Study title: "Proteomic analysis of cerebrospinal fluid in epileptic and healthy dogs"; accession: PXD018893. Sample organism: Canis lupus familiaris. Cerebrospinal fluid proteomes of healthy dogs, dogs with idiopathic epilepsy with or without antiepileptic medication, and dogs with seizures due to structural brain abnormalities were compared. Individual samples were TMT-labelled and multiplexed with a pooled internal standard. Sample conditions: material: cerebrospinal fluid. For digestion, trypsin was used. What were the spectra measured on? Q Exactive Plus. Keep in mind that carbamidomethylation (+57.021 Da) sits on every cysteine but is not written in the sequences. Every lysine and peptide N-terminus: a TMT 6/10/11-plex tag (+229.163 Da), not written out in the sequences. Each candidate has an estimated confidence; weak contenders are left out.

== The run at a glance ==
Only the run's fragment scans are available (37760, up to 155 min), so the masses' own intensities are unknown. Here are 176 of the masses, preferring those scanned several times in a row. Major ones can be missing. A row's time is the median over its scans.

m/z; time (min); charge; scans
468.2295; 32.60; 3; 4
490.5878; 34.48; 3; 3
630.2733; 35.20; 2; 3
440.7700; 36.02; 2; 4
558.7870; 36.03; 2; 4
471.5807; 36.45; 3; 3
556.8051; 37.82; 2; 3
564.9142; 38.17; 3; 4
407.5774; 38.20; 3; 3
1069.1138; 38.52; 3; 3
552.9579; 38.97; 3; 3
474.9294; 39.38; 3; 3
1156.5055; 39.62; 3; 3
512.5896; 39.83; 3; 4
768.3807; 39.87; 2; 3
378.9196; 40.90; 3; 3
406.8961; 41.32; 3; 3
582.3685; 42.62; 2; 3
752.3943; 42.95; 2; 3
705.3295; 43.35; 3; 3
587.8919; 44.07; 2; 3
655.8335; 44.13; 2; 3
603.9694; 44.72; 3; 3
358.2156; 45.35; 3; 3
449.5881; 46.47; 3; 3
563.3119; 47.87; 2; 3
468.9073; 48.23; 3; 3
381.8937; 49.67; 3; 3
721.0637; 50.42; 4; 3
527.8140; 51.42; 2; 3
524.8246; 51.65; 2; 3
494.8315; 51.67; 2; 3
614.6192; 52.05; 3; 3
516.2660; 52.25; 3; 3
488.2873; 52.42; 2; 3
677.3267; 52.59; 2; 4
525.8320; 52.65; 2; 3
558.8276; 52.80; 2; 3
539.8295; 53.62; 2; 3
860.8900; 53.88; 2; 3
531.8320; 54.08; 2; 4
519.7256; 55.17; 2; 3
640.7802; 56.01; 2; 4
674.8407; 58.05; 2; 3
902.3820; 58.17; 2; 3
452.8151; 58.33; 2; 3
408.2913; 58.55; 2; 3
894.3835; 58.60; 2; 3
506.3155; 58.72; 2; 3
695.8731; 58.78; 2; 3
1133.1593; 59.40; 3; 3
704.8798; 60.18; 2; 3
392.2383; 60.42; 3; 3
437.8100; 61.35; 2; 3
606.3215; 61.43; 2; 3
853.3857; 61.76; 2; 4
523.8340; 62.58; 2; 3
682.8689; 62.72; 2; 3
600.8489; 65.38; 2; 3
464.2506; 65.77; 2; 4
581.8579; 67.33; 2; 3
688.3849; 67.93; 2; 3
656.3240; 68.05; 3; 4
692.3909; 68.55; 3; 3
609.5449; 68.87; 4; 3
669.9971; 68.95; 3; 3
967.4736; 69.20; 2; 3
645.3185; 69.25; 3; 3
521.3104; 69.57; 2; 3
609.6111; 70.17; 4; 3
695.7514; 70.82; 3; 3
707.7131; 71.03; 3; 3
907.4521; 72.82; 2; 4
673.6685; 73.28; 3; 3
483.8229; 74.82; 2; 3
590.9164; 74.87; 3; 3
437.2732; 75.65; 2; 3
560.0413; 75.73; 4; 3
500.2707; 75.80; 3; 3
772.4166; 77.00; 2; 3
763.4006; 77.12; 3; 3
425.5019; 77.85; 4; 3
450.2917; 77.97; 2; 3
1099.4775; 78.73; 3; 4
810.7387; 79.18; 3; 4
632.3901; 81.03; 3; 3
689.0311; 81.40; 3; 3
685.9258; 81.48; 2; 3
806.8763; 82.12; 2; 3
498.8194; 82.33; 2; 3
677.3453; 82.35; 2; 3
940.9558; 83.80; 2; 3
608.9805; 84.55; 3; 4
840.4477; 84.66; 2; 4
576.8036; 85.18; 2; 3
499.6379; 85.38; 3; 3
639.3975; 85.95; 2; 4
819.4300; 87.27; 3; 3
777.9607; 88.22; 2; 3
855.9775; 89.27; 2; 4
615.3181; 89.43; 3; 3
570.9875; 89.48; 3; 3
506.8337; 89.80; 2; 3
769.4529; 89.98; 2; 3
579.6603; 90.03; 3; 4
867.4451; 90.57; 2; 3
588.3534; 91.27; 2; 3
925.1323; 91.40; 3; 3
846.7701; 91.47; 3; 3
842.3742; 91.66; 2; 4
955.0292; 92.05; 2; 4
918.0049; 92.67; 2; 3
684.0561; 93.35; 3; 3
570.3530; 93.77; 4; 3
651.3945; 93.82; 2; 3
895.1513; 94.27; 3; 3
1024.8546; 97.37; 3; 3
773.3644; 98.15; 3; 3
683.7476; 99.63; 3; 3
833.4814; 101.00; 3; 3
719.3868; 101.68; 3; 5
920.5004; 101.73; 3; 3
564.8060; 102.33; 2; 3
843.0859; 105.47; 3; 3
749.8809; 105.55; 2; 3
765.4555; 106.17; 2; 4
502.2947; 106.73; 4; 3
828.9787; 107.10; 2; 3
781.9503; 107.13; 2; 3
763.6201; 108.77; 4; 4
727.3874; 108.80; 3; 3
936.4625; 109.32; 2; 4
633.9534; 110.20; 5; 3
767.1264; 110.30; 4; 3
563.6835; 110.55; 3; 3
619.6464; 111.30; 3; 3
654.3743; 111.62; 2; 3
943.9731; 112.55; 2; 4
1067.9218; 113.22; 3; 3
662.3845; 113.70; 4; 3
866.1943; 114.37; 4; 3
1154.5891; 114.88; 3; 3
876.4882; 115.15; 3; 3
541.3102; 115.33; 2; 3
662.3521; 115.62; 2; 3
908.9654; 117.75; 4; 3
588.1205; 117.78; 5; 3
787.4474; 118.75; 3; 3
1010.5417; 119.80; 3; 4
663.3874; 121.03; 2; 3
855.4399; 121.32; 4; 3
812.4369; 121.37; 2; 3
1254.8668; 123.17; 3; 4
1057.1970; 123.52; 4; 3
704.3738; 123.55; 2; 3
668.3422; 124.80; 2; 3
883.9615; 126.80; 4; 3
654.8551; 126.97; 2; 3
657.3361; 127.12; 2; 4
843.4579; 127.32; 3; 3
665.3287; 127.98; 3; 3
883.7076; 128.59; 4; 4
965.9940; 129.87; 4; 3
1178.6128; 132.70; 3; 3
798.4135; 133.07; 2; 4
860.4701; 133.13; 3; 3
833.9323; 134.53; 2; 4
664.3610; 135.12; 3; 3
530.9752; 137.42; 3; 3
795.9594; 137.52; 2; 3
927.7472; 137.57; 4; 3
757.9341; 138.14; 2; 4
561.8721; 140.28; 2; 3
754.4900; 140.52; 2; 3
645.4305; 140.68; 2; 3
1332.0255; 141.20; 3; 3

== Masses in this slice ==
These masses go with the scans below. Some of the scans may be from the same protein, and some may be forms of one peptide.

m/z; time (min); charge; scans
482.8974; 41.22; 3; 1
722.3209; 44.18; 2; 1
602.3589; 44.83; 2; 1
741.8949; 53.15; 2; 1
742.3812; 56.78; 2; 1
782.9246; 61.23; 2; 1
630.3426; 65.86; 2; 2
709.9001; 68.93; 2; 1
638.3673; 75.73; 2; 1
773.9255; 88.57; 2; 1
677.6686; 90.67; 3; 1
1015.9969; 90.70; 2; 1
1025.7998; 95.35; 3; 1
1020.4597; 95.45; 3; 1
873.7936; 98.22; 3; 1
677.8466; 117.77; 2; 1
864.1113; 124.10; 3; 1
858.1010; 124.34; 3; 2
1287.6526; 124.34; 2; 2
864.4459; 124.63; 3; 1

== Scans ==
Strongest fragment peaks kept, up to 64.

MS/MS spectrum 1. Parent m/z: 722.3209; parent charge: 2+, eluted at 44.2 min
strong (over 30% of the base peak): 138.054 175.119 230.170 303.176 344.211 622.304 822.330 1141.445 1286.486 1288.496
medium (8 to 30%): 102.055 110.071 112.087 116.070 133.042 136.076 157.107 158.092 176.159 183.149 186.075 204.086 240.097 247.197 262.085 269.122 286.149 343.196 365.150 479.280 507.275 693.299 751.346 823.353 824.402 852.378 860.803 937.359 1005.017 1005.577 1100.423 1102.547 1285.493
Best candidate: NYDETCEQR
Estimated confidence: 99%
Assigned peaks:
- 102.055: imm E
- 112.087: imm R-NH3
- 133.042: imm C(cam)
- 136.076: imm Y
- 157.107: y1-H2O
- 158.092: y1-NH3
- 175.119: y1
- 230.170: intact tag
- 262.085: TC internal
- 286.149: y2-NH3
- 303.176: y2
- 344.211: b1
- 479.280: a2
- 507.275: b2
- 622.304: b3
- 693.299: y5
- 751.346: b4
- 822.330: y6
- 852.378: b5
- 937.359: y7
- 1100.423: y8
- 1141.445: b7

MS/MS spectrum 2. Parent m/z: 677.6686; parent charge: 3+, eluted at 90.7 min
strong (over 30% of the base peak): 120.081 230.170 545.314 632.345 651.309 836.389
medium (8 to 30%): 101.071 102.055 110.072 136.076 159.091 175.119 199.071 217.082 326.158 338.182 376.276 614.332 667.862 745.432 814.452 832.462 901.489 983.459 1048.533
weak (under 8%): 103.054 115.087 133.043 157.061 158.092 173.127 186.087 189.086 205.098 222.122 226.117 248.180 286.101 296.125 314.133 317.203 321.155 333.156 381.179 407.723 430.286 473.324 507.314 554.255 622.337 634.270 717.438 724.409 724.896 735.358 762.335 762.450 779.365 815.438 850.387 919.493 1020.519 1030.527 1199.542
Best candidate: SLDSLSSEFGQPSEYR
Estimated confidence: 99%
Assigned peaks:
- 101.071: imm Q
- 102.055: imm E
- 120.081: imm F
- 136.076: imm Y
- 158.092: y1-NH3
- 175.119: y1
- 186.087: GQ internal
- 189.086: SE-CO internal
- 199.071: SE-H2O internal
- 205.098: FG internal
- 217.082: SE internal
- 226.117: QP internal
- 230.170: intact tag
- 296.125: PSE-H2O internal
- 314.133: PSE internal
- 317.203: b1
- 321.155: y2-NH3
- 326.158: y5++
- 333.156: FGQ internal
- 338.182: y2
- 381.179: y6-H2O++
- 430.286: b2
- 545.314: b3
- 554.255: y4
- 614.332: b4-H2O
- 632.345: b4
- 651.309: y5
- 717.438: a5
- 745.432: b5
- 762.335: y6-NH3
- 779.365: y6
- 814.452: b6-H2O
- 832.462: b6
- 836.389: y7
- 901.489: b7-H2O
- 919.493: b7
- 983.459: y8
- 1030.527: b8-H2O
- 1048.533: b8
- 1199.542: y10

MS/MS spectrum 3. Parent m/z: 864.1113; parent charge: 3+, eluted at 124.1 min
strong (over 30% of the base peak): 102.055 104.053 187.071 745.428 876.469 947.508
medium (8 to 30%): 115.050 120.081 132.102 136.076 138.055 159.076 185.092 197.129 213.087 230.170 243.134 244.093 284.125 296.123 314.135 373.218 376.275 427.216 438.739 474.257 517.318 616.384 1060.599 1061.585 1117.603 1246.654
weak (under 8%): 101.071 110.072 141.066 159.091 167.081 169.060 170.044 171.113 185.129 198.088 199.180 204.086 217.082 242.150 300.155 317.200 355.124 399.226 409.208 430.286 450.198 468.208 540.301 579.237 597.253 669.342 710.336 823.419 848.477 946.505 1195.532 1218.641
Best candidate: SLSVEMALGEP(+15.99)DAPSELLEGGEI selected as M+2
Estimated confidence: 25%
Could also be: SLSVEMALGEPDAP(+15.99)SELLEGGEI selected as M+2, probability 25%
Assigned peaks, assuming the first:
- 102.055: imm E
- 104.053: imm M
- 115.050: GG internal
- 132.102: y1
- 159.076: GE-CO internal
- 167.081: PS-H2O internal
- 169.060: GE-H2O internal
- 171.113: LG internal
- 185.092: PS internal
- 185.129: AL internal
- 187.071: GE internal
- 217.082: SE internal
- 230.170: intact tag
- 242.150: ALG internal
- 243.134: y2-H2O
- 244.093: EGG internal
- 284.125: DAP internal
- 296.123: PSE-H2O internal
- 300.155: y3-H2O
- 314.135: PSE internal
- 317.200: b1
- 427.216: PSEL internal
- 430.286: b2
- 517.318: b3
- 540.301: PSELL internal
- 616.384: b4
- 669.342: PSELLE internal
- 745.428: b5
- 848.477: a6
- 876.469: b6
- 947.508: b7
- 1060.599: b8
- 1117.603: b9
- 1246.654: b10

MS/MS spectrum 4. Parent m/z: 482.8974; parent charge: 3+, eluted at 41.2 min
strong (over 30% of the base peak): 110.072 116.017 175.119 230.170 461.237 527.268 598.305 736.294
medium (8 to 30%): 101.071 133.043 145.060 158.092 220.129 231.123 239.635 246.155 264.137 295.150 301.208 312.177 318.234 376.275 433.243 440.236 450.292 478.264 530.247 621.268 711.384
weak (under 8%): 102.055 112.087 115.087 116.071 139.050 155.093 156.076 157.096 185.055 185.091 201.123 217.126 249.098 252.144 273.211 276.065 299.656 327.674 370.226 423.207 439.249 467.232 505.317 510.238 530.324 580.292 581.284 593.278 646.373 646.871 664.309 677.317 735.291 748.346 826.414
Best candidate: ACCDIASQHR
Estimated confidence: 99%
Assigned peaks:
- 101.071: imm Q
- 110.072: imm H
- 112.087: imm R-NH3
- 133.043: imm C(cam)
- 158.092: y1-NH3
- 175.119: y1
- 230.170: intact tag
- 264.137: y4++
- 273.211: a1
- 276.065: CD internal
- 295.150: y2-NH3
- 299.656: y5++
- 301.208: b1
- 312.177: y2
- 423.207: y3-NH3
- 433.243: a2
- 440.236: y3
- 461.237: b2
- 510.238: y4-NH3
- 527.268: y4
- 580.292: y5-H2O
- 593.278: a3
- 598.305: y5
- 621.268: b3
- 711.384: y6
- 736.294: b4
- 826.414: y7

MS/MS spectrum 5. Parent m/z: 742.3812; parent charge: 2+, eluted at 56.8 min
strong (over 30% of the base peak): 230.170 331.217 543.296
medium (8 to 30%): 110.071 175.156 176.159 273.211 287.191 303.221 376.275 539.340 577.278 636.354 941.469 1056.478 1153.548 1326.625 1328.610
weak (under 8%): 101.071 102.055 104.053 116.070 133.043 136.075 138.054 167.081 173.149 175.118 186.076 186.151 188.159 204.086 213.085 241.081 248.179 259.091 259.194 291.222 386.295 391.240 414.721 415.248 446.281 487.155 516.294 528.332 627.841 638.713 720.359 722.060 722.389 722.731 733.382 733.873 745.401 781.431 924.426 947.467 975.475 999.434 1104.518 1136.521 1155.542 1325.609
Best candidate: TPN(+0.98)CNQYK
Estimated confidence: 99%
Assigned peaks:
- 101.071: imm Q
- 133.043: imm C(cam)
- 136.075: imm Y
- 213.085: PN(+0.98) internal
- 230.170: intact tag
- 303.221: a1
- 331.217: b1
- 376.275: y1
- 539.340: y2
- 543.296: b3
- 577.278: y7++
- 733.382: p-H2O++
- 733.873: p-NH3++
- 781.431: y4
- 941.469: y5
- 1136.521: y7-NH3
- 1153.548: y7

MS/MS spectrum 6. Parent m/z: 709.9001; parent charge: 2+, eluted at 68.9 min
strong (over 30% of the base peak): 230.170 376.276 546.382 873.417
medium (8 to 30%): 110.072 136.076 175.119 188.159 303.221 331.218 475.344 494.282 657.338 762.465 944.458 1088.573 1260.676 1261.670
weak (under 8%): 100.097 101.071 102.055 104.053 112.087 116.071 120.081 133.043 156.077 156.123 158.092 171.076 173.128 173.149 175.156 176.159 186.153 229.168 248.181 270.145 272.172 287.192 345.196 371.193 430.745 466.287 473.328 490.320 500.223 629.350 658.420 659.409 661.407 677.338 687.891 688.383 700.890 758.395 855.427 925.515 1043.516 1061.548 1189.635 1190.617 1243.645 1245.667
Best candidate: TYYTDAVK
Estimated confidence: 99%
Assigned peaks:
- 136.076: imm Y
- 230.170: intact tag
- 303.221: a1
- 331.218: b1
- 376.276: y1
- 466.287: a2
- 475.344: y2
- 494.282: b2
- 546.382: y3
- 629.350: a3
- 657.338: b3
- 661.407: y4
- 700.890: p-H2O++
- 758.395: b4
- 762.465: y5
- 873.417: b5
- 925.515: y6
- 944.458: b6
- 1043.516: b7
- 1088.573: y7

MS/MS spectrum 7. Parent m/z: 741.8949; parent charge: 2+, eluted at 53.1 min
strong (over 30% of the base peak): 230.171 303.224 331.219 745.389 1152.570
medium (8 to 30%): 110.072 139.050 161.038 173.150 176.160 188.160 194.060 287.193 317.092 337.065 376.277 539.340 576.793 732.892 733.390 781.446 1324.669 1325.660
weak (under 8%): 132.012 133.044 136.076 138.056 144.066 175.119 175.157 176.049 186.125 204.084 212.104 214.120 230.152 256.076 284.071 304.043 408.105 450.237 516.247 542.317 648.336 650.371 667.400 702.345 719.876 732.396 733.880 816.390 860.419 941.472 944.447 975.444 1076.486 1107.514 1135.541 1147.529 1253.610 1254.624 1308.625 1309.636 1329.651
Against scan 5, this peptide measures about 0.97 Da lighter. The peaks in common include scan 5's b1, y1, y2, y4 and y5. Moved by the same mass, divided by the ion's charge: scan 5's b3 to 542.317, y7 to 1152.570, y7++ to 576.793.
Best candidate: TPNCNQYK
Estimated confidence: 99%
Assigned peaks:
- 133.044: imm C(cam)
- 136.076: imm Y
- 230.171: intact tag
- 303.224: a1
- 331.219: b1
- 376.277: y1
- 539.340: y2
- 542.317: b3
- 576.793: y7++
- 650.371: y3-NH3
- 667.400: y3
- 702.345: b4
- 732.892: p-H2O++
- 733.390: p-H2O++ isotope
- 781.446: y4
- 816.390: b5
- 941.472: y5
- 944.447: b6
- 1107.514: b7
- 1135.541: y7-NH3
- 1152.570: y7

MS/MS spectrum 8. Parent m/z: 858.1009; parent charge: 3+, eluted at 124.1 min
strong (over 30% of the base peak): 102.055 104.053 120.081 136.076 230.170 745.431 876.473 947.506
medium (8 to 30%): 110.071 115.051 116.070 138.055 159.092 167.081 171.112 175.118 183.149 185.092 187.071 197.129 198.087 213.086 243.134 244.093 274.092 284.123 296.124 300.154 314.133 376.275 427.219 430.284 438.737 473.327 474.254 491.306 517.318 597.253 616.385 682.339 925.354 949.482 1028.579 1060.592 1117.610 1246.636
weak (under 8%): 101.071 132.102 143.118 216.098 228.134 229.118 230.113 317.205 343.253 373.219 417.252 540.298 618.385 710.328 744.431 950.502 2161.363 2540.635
Best candidate: SLSVEMALGEPDAPSELLEGGEI
Estimated confidence: 99%
Assigned peaks:
- 102.055: imm E
- 104.053: imm M
- 132.102: y1
- 230.170: intact tag
- 243.134: y2-H2O
- 244.093: EGG internal
- 284.123: GEP internal
- 296.124: PSE-H2O internal
- 300.154: y3-H2O
- 314.133: PSE internal
- 317.205: b1
- 427.219: PSEL internal
- 430.284: b2
- 517.318: b3
- 597.253: PDAPSE internal
- 616.385: b4
- 745.431: b5
- 876.473: b6
- 947.506: b7
- 1060.592: b8
- 1117.610: b9

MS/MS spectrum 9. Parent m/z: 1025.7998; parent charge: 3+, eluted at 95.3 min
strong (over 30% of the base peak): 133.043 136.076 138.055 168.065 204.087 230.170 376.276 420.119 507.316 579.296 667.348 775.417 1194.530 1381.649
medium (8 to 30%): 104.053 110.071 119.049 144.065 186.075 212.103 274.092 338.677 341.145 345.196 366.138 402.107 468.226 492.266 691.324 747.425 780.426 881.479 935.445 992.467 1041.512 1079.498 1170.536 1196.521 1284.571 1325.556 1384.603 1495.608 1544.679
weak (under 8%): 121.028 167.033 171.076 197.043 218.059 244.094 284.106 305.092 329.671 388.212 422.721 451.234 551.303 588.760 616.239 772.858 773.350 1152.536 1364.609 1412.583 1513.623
Best candidate: DFSPVCGSDM(+15.99)STYPNECTLCMK selected as M+2
Estimated confidence: 90%
Assigned peaks:
- 104.053: imm M
- 133.043: imm C(cam)
- 136.076: imm Y
- 212.103: PN internal
- 218.059: CG internal
- 230.170: intact tag
- 244.094: NE internal
- 305.092: CGS internal
- 341.145: PNE internal
- 345.196: b1
- 376.276: y1
- 420.119: CGSD internal
- 492.266: b2
- 507.316: y2
- 551.303: a3
- 579.296: b3
- 616.239: PVCGSD internal
- 667.348: y3
- 691.324: y9++
- 747.425: a5
- 772.858: y10++
- 775.417: b5
- 780.426: y4
- 881.479: y5
- 935.445: b6
- 992.467: b7
- 1041.512: y6
- 1079.498: b8
- 1152.536: y7-H2O
- 1170.536: y7
- 1194.530: b9
- 1284.571: y8
- 1364.609: y9-NH3
- 1381.649: y9

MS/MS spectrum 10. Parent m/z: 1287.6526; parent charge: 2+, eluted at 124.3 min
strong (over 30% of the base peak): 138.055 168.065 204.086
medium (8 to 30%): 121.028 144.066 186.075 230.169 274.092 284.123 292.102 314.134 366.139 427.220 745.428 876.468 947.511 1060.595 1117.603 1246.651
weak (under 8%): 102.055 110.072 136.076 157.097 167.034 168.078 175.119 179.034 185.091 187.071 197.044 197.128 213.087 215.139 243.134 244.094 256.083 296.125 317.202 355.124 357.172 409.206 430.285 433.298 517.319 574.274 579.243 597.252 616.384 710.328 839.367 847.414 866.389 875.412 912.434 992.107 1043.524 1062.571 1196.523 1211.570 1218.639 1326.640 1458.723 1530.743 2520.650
Best candidate: SLSVEMALGEPDAPSELLEGGEI selected as M+2
Estimated confidence: 99%
Assigned peaks:
- 102.055: imm E
- 230.169: intact tag
- 243.134: y2-H2O
- 244.094: EGG internal
- 284.123: GEP internal
- 296.125: PSE-H2O internal
- 314.134: PSE internal
- 317.202: b1
- 357.172: y4-H2O
- 427.220: PSEL internal
- 430.285: b2
- 517.319: b3
- 597.252: PDAPSE internal
- 616.384: b4
- 745.428: b5
- 876.468: b6
- 947.511: b7
- 1043.524: y10
- 1060.595: b8
- 1117.603: b9
- 1211.570: y12-H2O
- 1246.651: b10
- 1326.640: y13
- 1458.723: b12

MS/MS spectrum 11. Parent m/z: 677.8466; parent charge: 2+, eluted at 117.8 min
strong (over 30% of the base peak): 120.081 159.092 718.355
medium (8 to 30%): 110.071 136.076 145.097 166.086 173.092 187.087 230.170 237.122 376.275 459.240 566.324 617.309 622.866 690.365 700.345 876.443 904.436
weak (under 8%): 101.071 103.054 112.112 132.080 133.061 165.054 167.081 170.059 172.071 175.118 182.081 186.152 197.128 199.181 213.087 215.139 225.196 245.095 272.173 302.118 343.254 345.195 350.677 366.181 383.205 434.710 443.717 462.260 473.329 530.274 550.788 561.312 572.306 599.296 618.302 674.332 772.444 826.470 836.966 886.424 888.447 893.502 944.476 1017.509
Best candidate: GGDASTWLTAF
Estimated confidence: 99%
Assigned peaks:
- 120.081: imm F
- 145.097: TA-CO internal
- 159.092: imm W
- 166.086: y1
- 173.092: TA internal
- 197.128: LT-H2O internal
- 215.139: LT internal
- 230.170: intact tag
- 237.122: y2
- 459.240: b3
- 530.274: b4
- 599.296: b5-H2O
- 617.309: b5
- 690.365: a6
- 700.345: b6-H2O
- 718.355: b6
- 876.443: a7
- 886.424: b7-H2O
- 904.436: b7
- 1017.509: b8

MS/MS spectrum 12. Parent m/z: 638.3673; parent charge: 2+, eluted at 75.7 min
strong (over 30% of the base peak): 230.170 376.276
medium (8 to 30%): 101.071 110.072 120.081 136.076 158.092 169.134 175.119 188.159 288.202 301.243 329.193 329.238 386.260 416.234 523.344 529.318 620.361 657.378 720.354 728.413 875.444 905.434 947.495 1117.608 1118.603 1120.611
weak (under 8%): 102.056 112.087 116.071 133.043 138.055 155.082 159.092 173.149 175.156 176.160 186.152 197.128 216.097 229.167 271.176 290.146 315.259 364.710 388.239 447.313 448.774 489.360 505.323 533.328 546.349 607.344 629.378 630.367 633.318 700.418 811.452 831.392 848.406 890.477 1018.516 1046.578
Best candidate: VGPWCAK
Estimated confidence: 65%
Assigned peaks:
- 133.043: imm C(cam)
- 159.092: imm W
- 230.170: intact tag
- 301.243: a1
- 329.238: b1
- 376.276: y1
- 386.260: b2
- 447.313: y2
- 607.344: y3
- 890.477: y5
- 947.495: y6

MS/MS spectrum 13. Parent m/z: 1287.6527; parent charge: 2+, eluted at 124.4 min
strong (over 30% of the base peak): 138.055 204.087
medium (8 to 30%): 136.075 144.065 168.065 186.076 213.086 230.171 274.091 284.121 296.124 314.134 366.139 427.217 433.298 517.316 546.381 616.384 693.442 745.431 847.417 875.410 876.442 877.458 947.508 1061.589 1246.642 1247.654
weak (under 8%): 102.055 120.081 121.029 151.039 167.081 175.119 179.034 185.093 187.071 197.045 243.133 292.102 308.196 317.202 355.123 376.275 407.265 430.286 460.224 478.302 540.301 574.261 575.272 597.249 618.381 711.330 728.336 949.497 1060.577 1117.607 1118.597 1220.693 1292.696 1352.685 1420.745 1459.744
Best candidate: SLSVEMALGEPDAPSELLEGGEI selected as M+2
Estimated confidence: 90%
Assigned peaks:
- 102.055: imm E
- 230.171: intact tag
- 243.133: y2-H2O
- 317.202: b1
- 430.286: b2
- 517.316: b3
- 616.384: b4
- 745.431: b5
- 947.508: b7
- 1060.577: b8
- 1061.589: b8 isotope
- 1117.607: b9
- 1246.642: b10
- 1247.654: b10 isotope

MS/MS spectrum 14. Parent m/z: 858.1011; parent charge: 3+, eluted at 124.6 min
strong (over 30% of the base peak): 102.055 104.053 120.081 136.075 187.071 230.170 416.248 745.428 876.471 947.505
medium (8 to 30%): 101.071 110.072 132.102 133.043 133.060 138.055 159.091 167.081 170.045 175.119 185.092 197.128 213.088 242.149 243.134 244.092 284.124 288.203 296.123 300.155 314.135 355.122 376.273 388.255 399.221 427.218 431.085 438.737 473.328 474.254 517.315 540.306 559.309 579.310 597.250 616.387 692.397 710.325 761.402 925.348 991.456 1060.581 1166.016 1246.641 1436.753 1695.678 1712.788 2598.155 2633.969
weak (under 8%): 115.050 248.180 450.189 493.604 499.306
Same precursor as scan 8. Shared peaks include that scan's b3, b4, b5, b6, b7, b8 and y1.
Best candidate: SLSVEMALGEPDAPSELLEGGEI
Estimated confidence: 90%
Assigned peaks:
- 102.055: imm E
- 104.053: imm M
- 132.102: y1
- 230.170: intact tag
- 242.149: ALG internal
- 243.134: y2-H2O
- 244.092: EGG internal
- 284.124: GEP internal
- 296.123: PSE-H2O internal
- 300.155: y3-H2O
- 314.135: PSE internal
- 427.218: PSEL internal
- 499.306: b3-H2O
- 517.315: b3
- 540.306: PSELL internal
- 597.250: PDAPSE internal
- 616.387: b4
- 745.428: b5
- 876.471: b6
- 947.505: b7
- 1060.581: b8
- 1246.641: b10

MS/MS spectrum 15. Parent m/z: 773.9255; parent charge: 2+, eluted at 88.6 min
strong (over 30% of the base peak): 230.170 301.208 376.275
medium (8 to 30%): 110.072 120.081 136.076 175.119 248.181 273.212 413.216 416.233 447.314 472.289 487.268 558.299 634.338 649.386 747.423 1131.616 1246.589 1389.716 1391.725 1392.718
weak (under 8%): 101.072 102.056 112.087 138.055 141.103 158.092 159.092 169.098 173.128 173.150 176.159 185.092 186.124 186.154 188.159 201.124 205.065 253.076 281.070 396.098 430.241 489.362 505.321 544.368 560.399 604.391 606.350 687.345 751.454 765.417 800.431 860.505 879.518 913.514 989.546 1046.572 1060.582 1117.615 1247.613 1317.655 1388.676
Best candidate: ADAFLLEGAPSAR
Estimated confidence: 99%
Assigned peaks:
- 102.056: imm E
- 112.087: imm R-NH3
- 120.081: imm F
- 158.092: y1-NH3
- 175.119: y1
- 230.170: intact tag
- 273.212: a1
- 301.208: b1
- 413.216: y4-NH3
- 416.233: b2
- 430.241: y4
- 487.268: b3
- 558.299: y6
- 634.338: b4
- 687.345: y7
- 747.423: b5
- 765.417: p-NH3++
- 800.431: y8
- 860.505: b6
- 913.514: y9
- 989.546: b7
- 1046.572: b8
- 1060.582: y10
- 1117.615: b9
- 1131.616: y11

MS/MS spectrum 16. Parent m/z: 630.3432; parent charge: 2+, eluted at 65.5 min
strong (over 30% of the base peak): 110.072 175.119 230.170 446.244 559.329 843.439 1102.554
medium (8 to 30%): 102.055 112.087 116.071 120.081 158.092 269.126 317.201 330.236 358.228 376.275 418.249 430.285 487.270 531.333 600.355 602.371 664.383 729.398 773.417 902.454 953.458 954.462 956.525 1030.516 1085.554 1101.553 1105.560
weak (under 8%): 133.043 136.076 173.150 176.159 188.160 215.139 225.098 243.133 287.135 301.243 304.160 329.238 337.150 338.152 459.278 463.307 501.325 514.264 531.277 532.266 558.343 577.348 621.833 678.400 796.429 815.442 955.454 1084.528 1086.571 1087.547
Best candidate: QELENLER
Estimated confidence: 99%
Assigned peaks:
- 102.055: imm E
- 112.087: imm R-NH3
- 158.092: y1-NH3
- 175.119: y1
- 230.170: intact tag
- 287.135: y2-NH3
- 304.160: y2
- 330.236: a1
- 358.228: b1
- 459.278: a2
- 487.270: b2
- 514.264: y4-NH3
- 600.355: b3
- 621.833: p-NH3++
- 729.398: b4
- 773.417: y6
- 815.442: a5
- 843.439: b5
- 902.454: y7
- 956.525: b6

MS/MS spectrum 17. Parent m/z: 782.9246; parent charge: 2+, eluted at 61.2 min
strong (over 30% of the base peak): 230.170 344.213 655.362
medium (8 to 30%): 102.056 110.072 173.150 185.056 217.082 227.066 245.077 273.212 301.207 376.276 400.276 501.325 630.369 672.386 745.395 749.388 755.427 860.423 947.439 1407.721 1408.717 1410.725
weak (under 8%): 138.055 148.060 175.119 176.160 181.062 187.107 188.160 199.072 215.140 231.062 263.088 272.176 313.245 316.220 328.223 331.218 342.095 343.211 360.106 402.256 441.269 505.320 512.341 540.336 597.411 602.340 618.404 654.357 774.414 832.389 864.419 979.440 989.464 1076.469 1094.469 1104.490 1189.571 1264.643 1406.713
Best candidate: ATCANAELEK
Estimated confidence: 90%
Assigned peaks:
- 102.056: imm E
- 230.170: intact tag
- 273.212: a1
- 301.207: b1
- 376.276: y1
- 402.256: b2
- 505.320: y2
- 618.404: y3
- 774.414: p-NH3++
- 947.439: b7
- 1189.571: b9
- 1264.643: y9

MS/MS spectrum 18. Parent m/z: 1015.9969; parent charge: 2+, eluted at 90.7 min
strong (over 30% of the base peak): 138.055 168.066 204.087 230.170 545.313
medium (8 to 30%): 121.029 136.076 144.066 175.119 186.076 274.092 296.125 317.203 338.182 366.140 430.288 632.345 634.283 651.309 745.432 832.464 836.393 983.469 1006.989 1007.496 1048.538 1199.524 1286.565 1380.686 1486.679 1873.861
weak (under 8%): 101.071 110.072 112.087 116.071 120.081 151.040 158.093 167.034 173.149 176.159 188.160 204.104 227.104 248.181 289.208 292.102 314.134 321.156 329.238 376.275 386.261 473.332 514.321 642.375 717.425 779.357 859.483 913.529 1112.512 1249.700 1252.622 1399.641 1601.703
Same neutral mass as scan 2, at another charge and at about the same time. Recurring here: scan 2's b8, y1, y2, y5, y6, y7, y8 and y10.
Best candidate: SLDSLSSEFGQPSEYR
Estimated confidence: 99%
Assigned peaks:
- 101.071: imm Q
- 112.087: imm R-NH3
- 120.081: imm F
- 136.076: imm Y
- 158.093: y1-NH3
- 175.119: y1
- 230.170: intact tag
- 289.208: a1
- 296.125: PSE-H2O internal
- 314.134: PSE internal
- 317.203: b1
- 321.156: y2-NH3
- 338.182: y2
- 430.288: b2
- 545.313: b3
- 632.345: b4
- 634.283: y5-NH3
- 651.309: y5
- 745.432: b5
- 779.357: y6
- 832.464: b6
- 836.393: y7
- 983.469: y8
- 1006.989: p-H2O++
- 1007.496: p-NH3++
- 1048.538: b8
- 1112.512: y9
- 1199.524: y10
- 1252.622: b10
- 1286.565: y11
- 1380.686: b11
- 1399.641: y12
- 1486.679: y13
- 1601.703: y14

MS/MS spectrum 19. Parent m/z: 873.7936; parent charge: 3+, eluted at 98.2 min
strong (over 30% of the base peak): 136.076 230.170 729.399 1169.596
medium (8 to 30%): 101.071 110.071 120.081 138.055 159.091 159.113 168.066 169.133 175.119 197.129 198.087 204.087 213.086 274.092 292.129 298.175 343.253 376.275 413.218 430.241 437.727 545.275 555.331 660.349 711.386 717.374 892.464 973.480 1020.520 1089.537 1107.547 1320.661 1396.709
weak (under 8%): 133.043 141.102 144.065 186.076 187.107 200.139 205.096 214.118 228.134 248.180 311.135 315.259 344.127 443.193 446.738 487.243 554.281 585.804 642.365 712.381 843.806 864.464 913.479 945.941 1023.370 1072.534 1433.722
Best candidate: LPDSSYQSVNIP(+15.99)VTPDMVPSAR selected as M+1
Estimated confidence: 90%
Assigned peaks:
- 101.071: imm Q
- 136.076: imm Y
- 175.119: y1
- 230.170: intact tag
- 298.175: VTP internal
- 315.259: a1
- 343.253: b1
- 344.127: PDM internal
- 413.218: y4-NH3
- 430.241: y4
- 443.193: PDMV internal
- 487.243: y9++
- 555.331: b3
- 642.365: b4
- 660.349: y6
- 711.386: b5-H2O
- 729.399: b5
- 864.464: a6
- 892.464: b6
- 973.480: y9
- 1020.520: b7
- 1072.534: y10
- 1089.537: b8-H2O
- 1107.547: b8
- 1320.661: b10

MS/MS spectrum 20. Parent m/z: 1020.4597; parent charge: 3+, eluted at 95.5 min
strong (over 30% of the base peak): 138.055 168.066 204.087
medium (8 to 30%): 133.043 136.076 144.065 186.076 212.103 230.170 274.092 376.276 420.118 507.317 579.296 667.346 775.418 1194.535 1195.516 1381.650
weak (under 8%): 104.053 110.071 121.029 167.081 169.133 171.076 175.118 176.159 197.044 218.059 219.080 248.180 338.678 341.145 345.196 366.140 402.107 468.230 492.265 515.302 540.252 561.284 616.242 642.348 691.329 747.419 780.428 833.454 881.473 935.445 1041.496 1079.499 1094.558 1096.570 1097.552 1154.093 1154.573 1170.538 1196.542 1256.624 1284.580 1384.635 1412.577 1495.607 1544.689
Best candidate: DFSPVCGSDMSTYPNECTLCMK selected as M+2
Estimated confidence: 99%
Assigned peaks:
- 104.053: imm M
- 133.043: imm C(cam)
- 136.076: imm Y
- 230.170: intact tag
- 341.145: PNE internal
- 345.196: b1
- 376.276: y1
- 420.118: CGSD internal
- 492.265: b2
- 507.317: y2
- 561.284: b3-H2O
- 579.296: b3
- 616.242: PVCGSD internal
- 667.346: y3
- 691.329: y9++
- 747.419: a5
- 775.418: b5
- 780.428: y4
- 881.473: y5
- 935.445: b6
- 1041.496: y6
- 1079.499: b8
- 1170.538: y7
- 1194.535: b9
- 1284.580: y8
- 1381.650: y9
- 1412.577: b11
- 1544.689: y10

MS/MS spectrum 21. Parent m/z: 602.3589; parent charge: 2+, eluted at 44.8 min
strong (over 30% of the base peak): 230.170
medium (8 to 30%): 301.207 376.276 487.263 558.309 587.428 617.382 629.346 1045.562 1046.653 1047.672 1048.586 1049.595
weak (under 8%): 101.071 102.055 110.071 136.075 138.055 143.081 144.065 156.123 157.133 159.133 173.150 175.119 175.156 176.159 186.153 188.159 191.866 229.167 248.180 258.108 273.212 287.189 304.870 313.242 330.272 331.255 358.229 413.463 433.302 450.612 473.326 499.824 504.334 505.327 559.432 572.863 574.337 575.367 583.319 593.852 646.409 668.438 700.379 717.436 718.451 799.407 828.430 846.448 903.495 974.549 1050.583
Best candidate: AGEAAAQK
Estimated confidence: 99%
Assigned peaks:
- 101.071: imm Q
- 102.055: imm E
- 230.170: intact tag
- 258.108: GEA internal
- 273.212: a1
- 301.207: b1
- 358.229: b2
- 376.276: y1
- 487.263: b3
- 504.334: y2
- 558.309: b4
- 575.367: y3
- 593.852: p-NH3++
- 629.346: b5
- 646.409: y4
- 700.379: b6
- 717.436: y5
- 828.430: b7
- 903.495: y7

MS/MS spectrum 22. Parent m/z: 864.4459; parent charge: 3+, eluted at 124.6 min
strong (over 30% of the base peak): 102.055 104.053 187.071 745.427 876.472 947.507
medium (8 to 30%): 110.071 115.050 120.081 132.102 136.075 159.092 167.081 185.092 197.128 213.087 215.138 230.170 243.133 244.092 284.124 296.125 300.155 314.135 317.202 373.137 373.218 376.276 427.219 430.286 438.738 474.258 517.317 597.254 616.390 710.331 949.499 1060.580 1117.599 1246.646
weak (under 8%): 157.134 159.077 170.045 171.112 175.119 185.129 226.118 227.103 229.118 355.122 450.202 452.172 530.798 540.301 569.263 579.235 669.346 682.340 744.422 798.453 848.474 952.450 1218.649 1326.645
Best candidate: SLSVEMALGEP(+15.99)DAPSELLEGGEI selected as M+3
Estimated confidence: 30%
Could also be: SLSVEMALGEPDAP(+15.99)SELLEGGEI selected as M+3, probability 30%
Assigned peaks, assuming the first:
- 102.055: imm E
- 104.053: imm M
- 132.102: y1
- 230.170: intact tag
- 243.133: y2-H2O
- 244.092: EGG internal
- 284.124: DAP internal
- 296.125: PSE-H2O internal
- 300.155: y3-H2O
- 314.135: PSE internal
- 317.202: b1
- 373.137: EGGE internal
- 427.219: PSEL internal
- 430.286: b2
- 517.317: b3
- 540.301: PSELL internal
- 616.390: b4
- 669.346: PSELLE internal
- 745.427: b5
- 848.474: a6
- 876.472: b6
- 947.507: b7
- 1060.580: b8
- 1117.599: b9
- 1246.646: b10

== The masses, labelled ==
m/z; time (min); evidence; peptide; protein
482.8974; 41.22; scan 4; ACCDIASQHR; Complement C5 (A0A8I3NVC1)
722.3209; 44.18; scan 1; NYDETCEQR; Complement C5 (A0A8I3NVC1)
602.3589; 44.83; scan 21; AGEAAAQK; Complement C5 (A0A8I3NVC1)
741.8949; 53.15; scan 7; TPNCNQYK; HOPX
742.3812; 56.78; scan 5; TPN(+0.98)CNQYK; HOPX
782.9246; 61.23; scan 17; ATCANAELEK; Complement C5 (A0A8I3NVC1)
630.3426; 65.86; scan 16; QELENLER; DKK3
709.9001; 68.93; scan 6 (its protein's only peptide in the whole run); TYYTDAVK; Ig-like domain-containing protein (A0A8C0S965) (rests on one peptide)
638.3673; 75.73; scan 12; VGPWCAK (uncertain); Complement C5 (A0A8I3NVC1), if the peptide is right
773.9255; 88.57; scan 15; ADAFLLEGAPSAR; Complement C5 (A0A8I3NVC1)
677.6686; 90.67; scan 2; SLDSLSSEFGQPSEYR; HOPX
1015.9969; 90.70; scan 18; SLDSLSSEFGQPSEYR; HOPX
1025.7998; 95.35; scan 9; DFSPVCGSDM(+15.99)STYPNECTLCMK selected as M+2; HOPX
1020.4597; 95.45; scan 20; DFSPVCGSDMSTYPNECTLCMK selected as M+2; HOPX
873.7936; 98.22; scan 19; LPDSSYQSVNIP(+15.99)VTPDMVPSAR selected as M+1; Complement C5 (A0A8I3NVC1)
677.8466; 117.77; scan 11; GGDASTWLTAF; Complement C5 (A0A8I3NVC1)
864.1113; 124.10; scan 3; SLSVEMALGEP(+15.99)DAPSELLEGGEI selected as M+2 (only a guess); DKK3, if the peptide is right
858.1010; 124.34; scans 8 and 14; SLSVEMALGEPDAPSELLEGGEI; DKK3
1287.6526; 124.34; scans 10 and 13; SLSVEMALGEPDAPSELLEGGEI selected as M+2; DKK3
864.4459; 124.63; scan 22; SLSVEMALGEP(+15.99)DAPSELLEGGEI selected as M+3 (only a guess); DKK3, if the peptide is right

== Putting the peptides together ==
- Scans 1, 4, 11, 15, 17, 19 and 21: 7 peptides of Complement C5 (C5, A0A8I3NVC1). These scans cover residues 518-539, 706-714, 730-739, 1071-1081, 1171-1183, 1587-1594 and 1604-1613 of its 1680 residues. Scan 12 may belong here too.
- Scans 2, 5, 7, 9, 18 and 20: 3 peptides of Serine protease inhibitor Kazal-type 1 (HOPX, A0A8C0PCH7). These scans cover residues 27-50 and 57-78 of its 94 residues.
- Scans 8, 10, 13, 14 and 16: 2 peptides of Dickkopf-related protein 3 (DKK3, A0A8P0NAE2). These scans cover residues 380-410 of its 410 residues. Scans 3 and 22 may belong here too.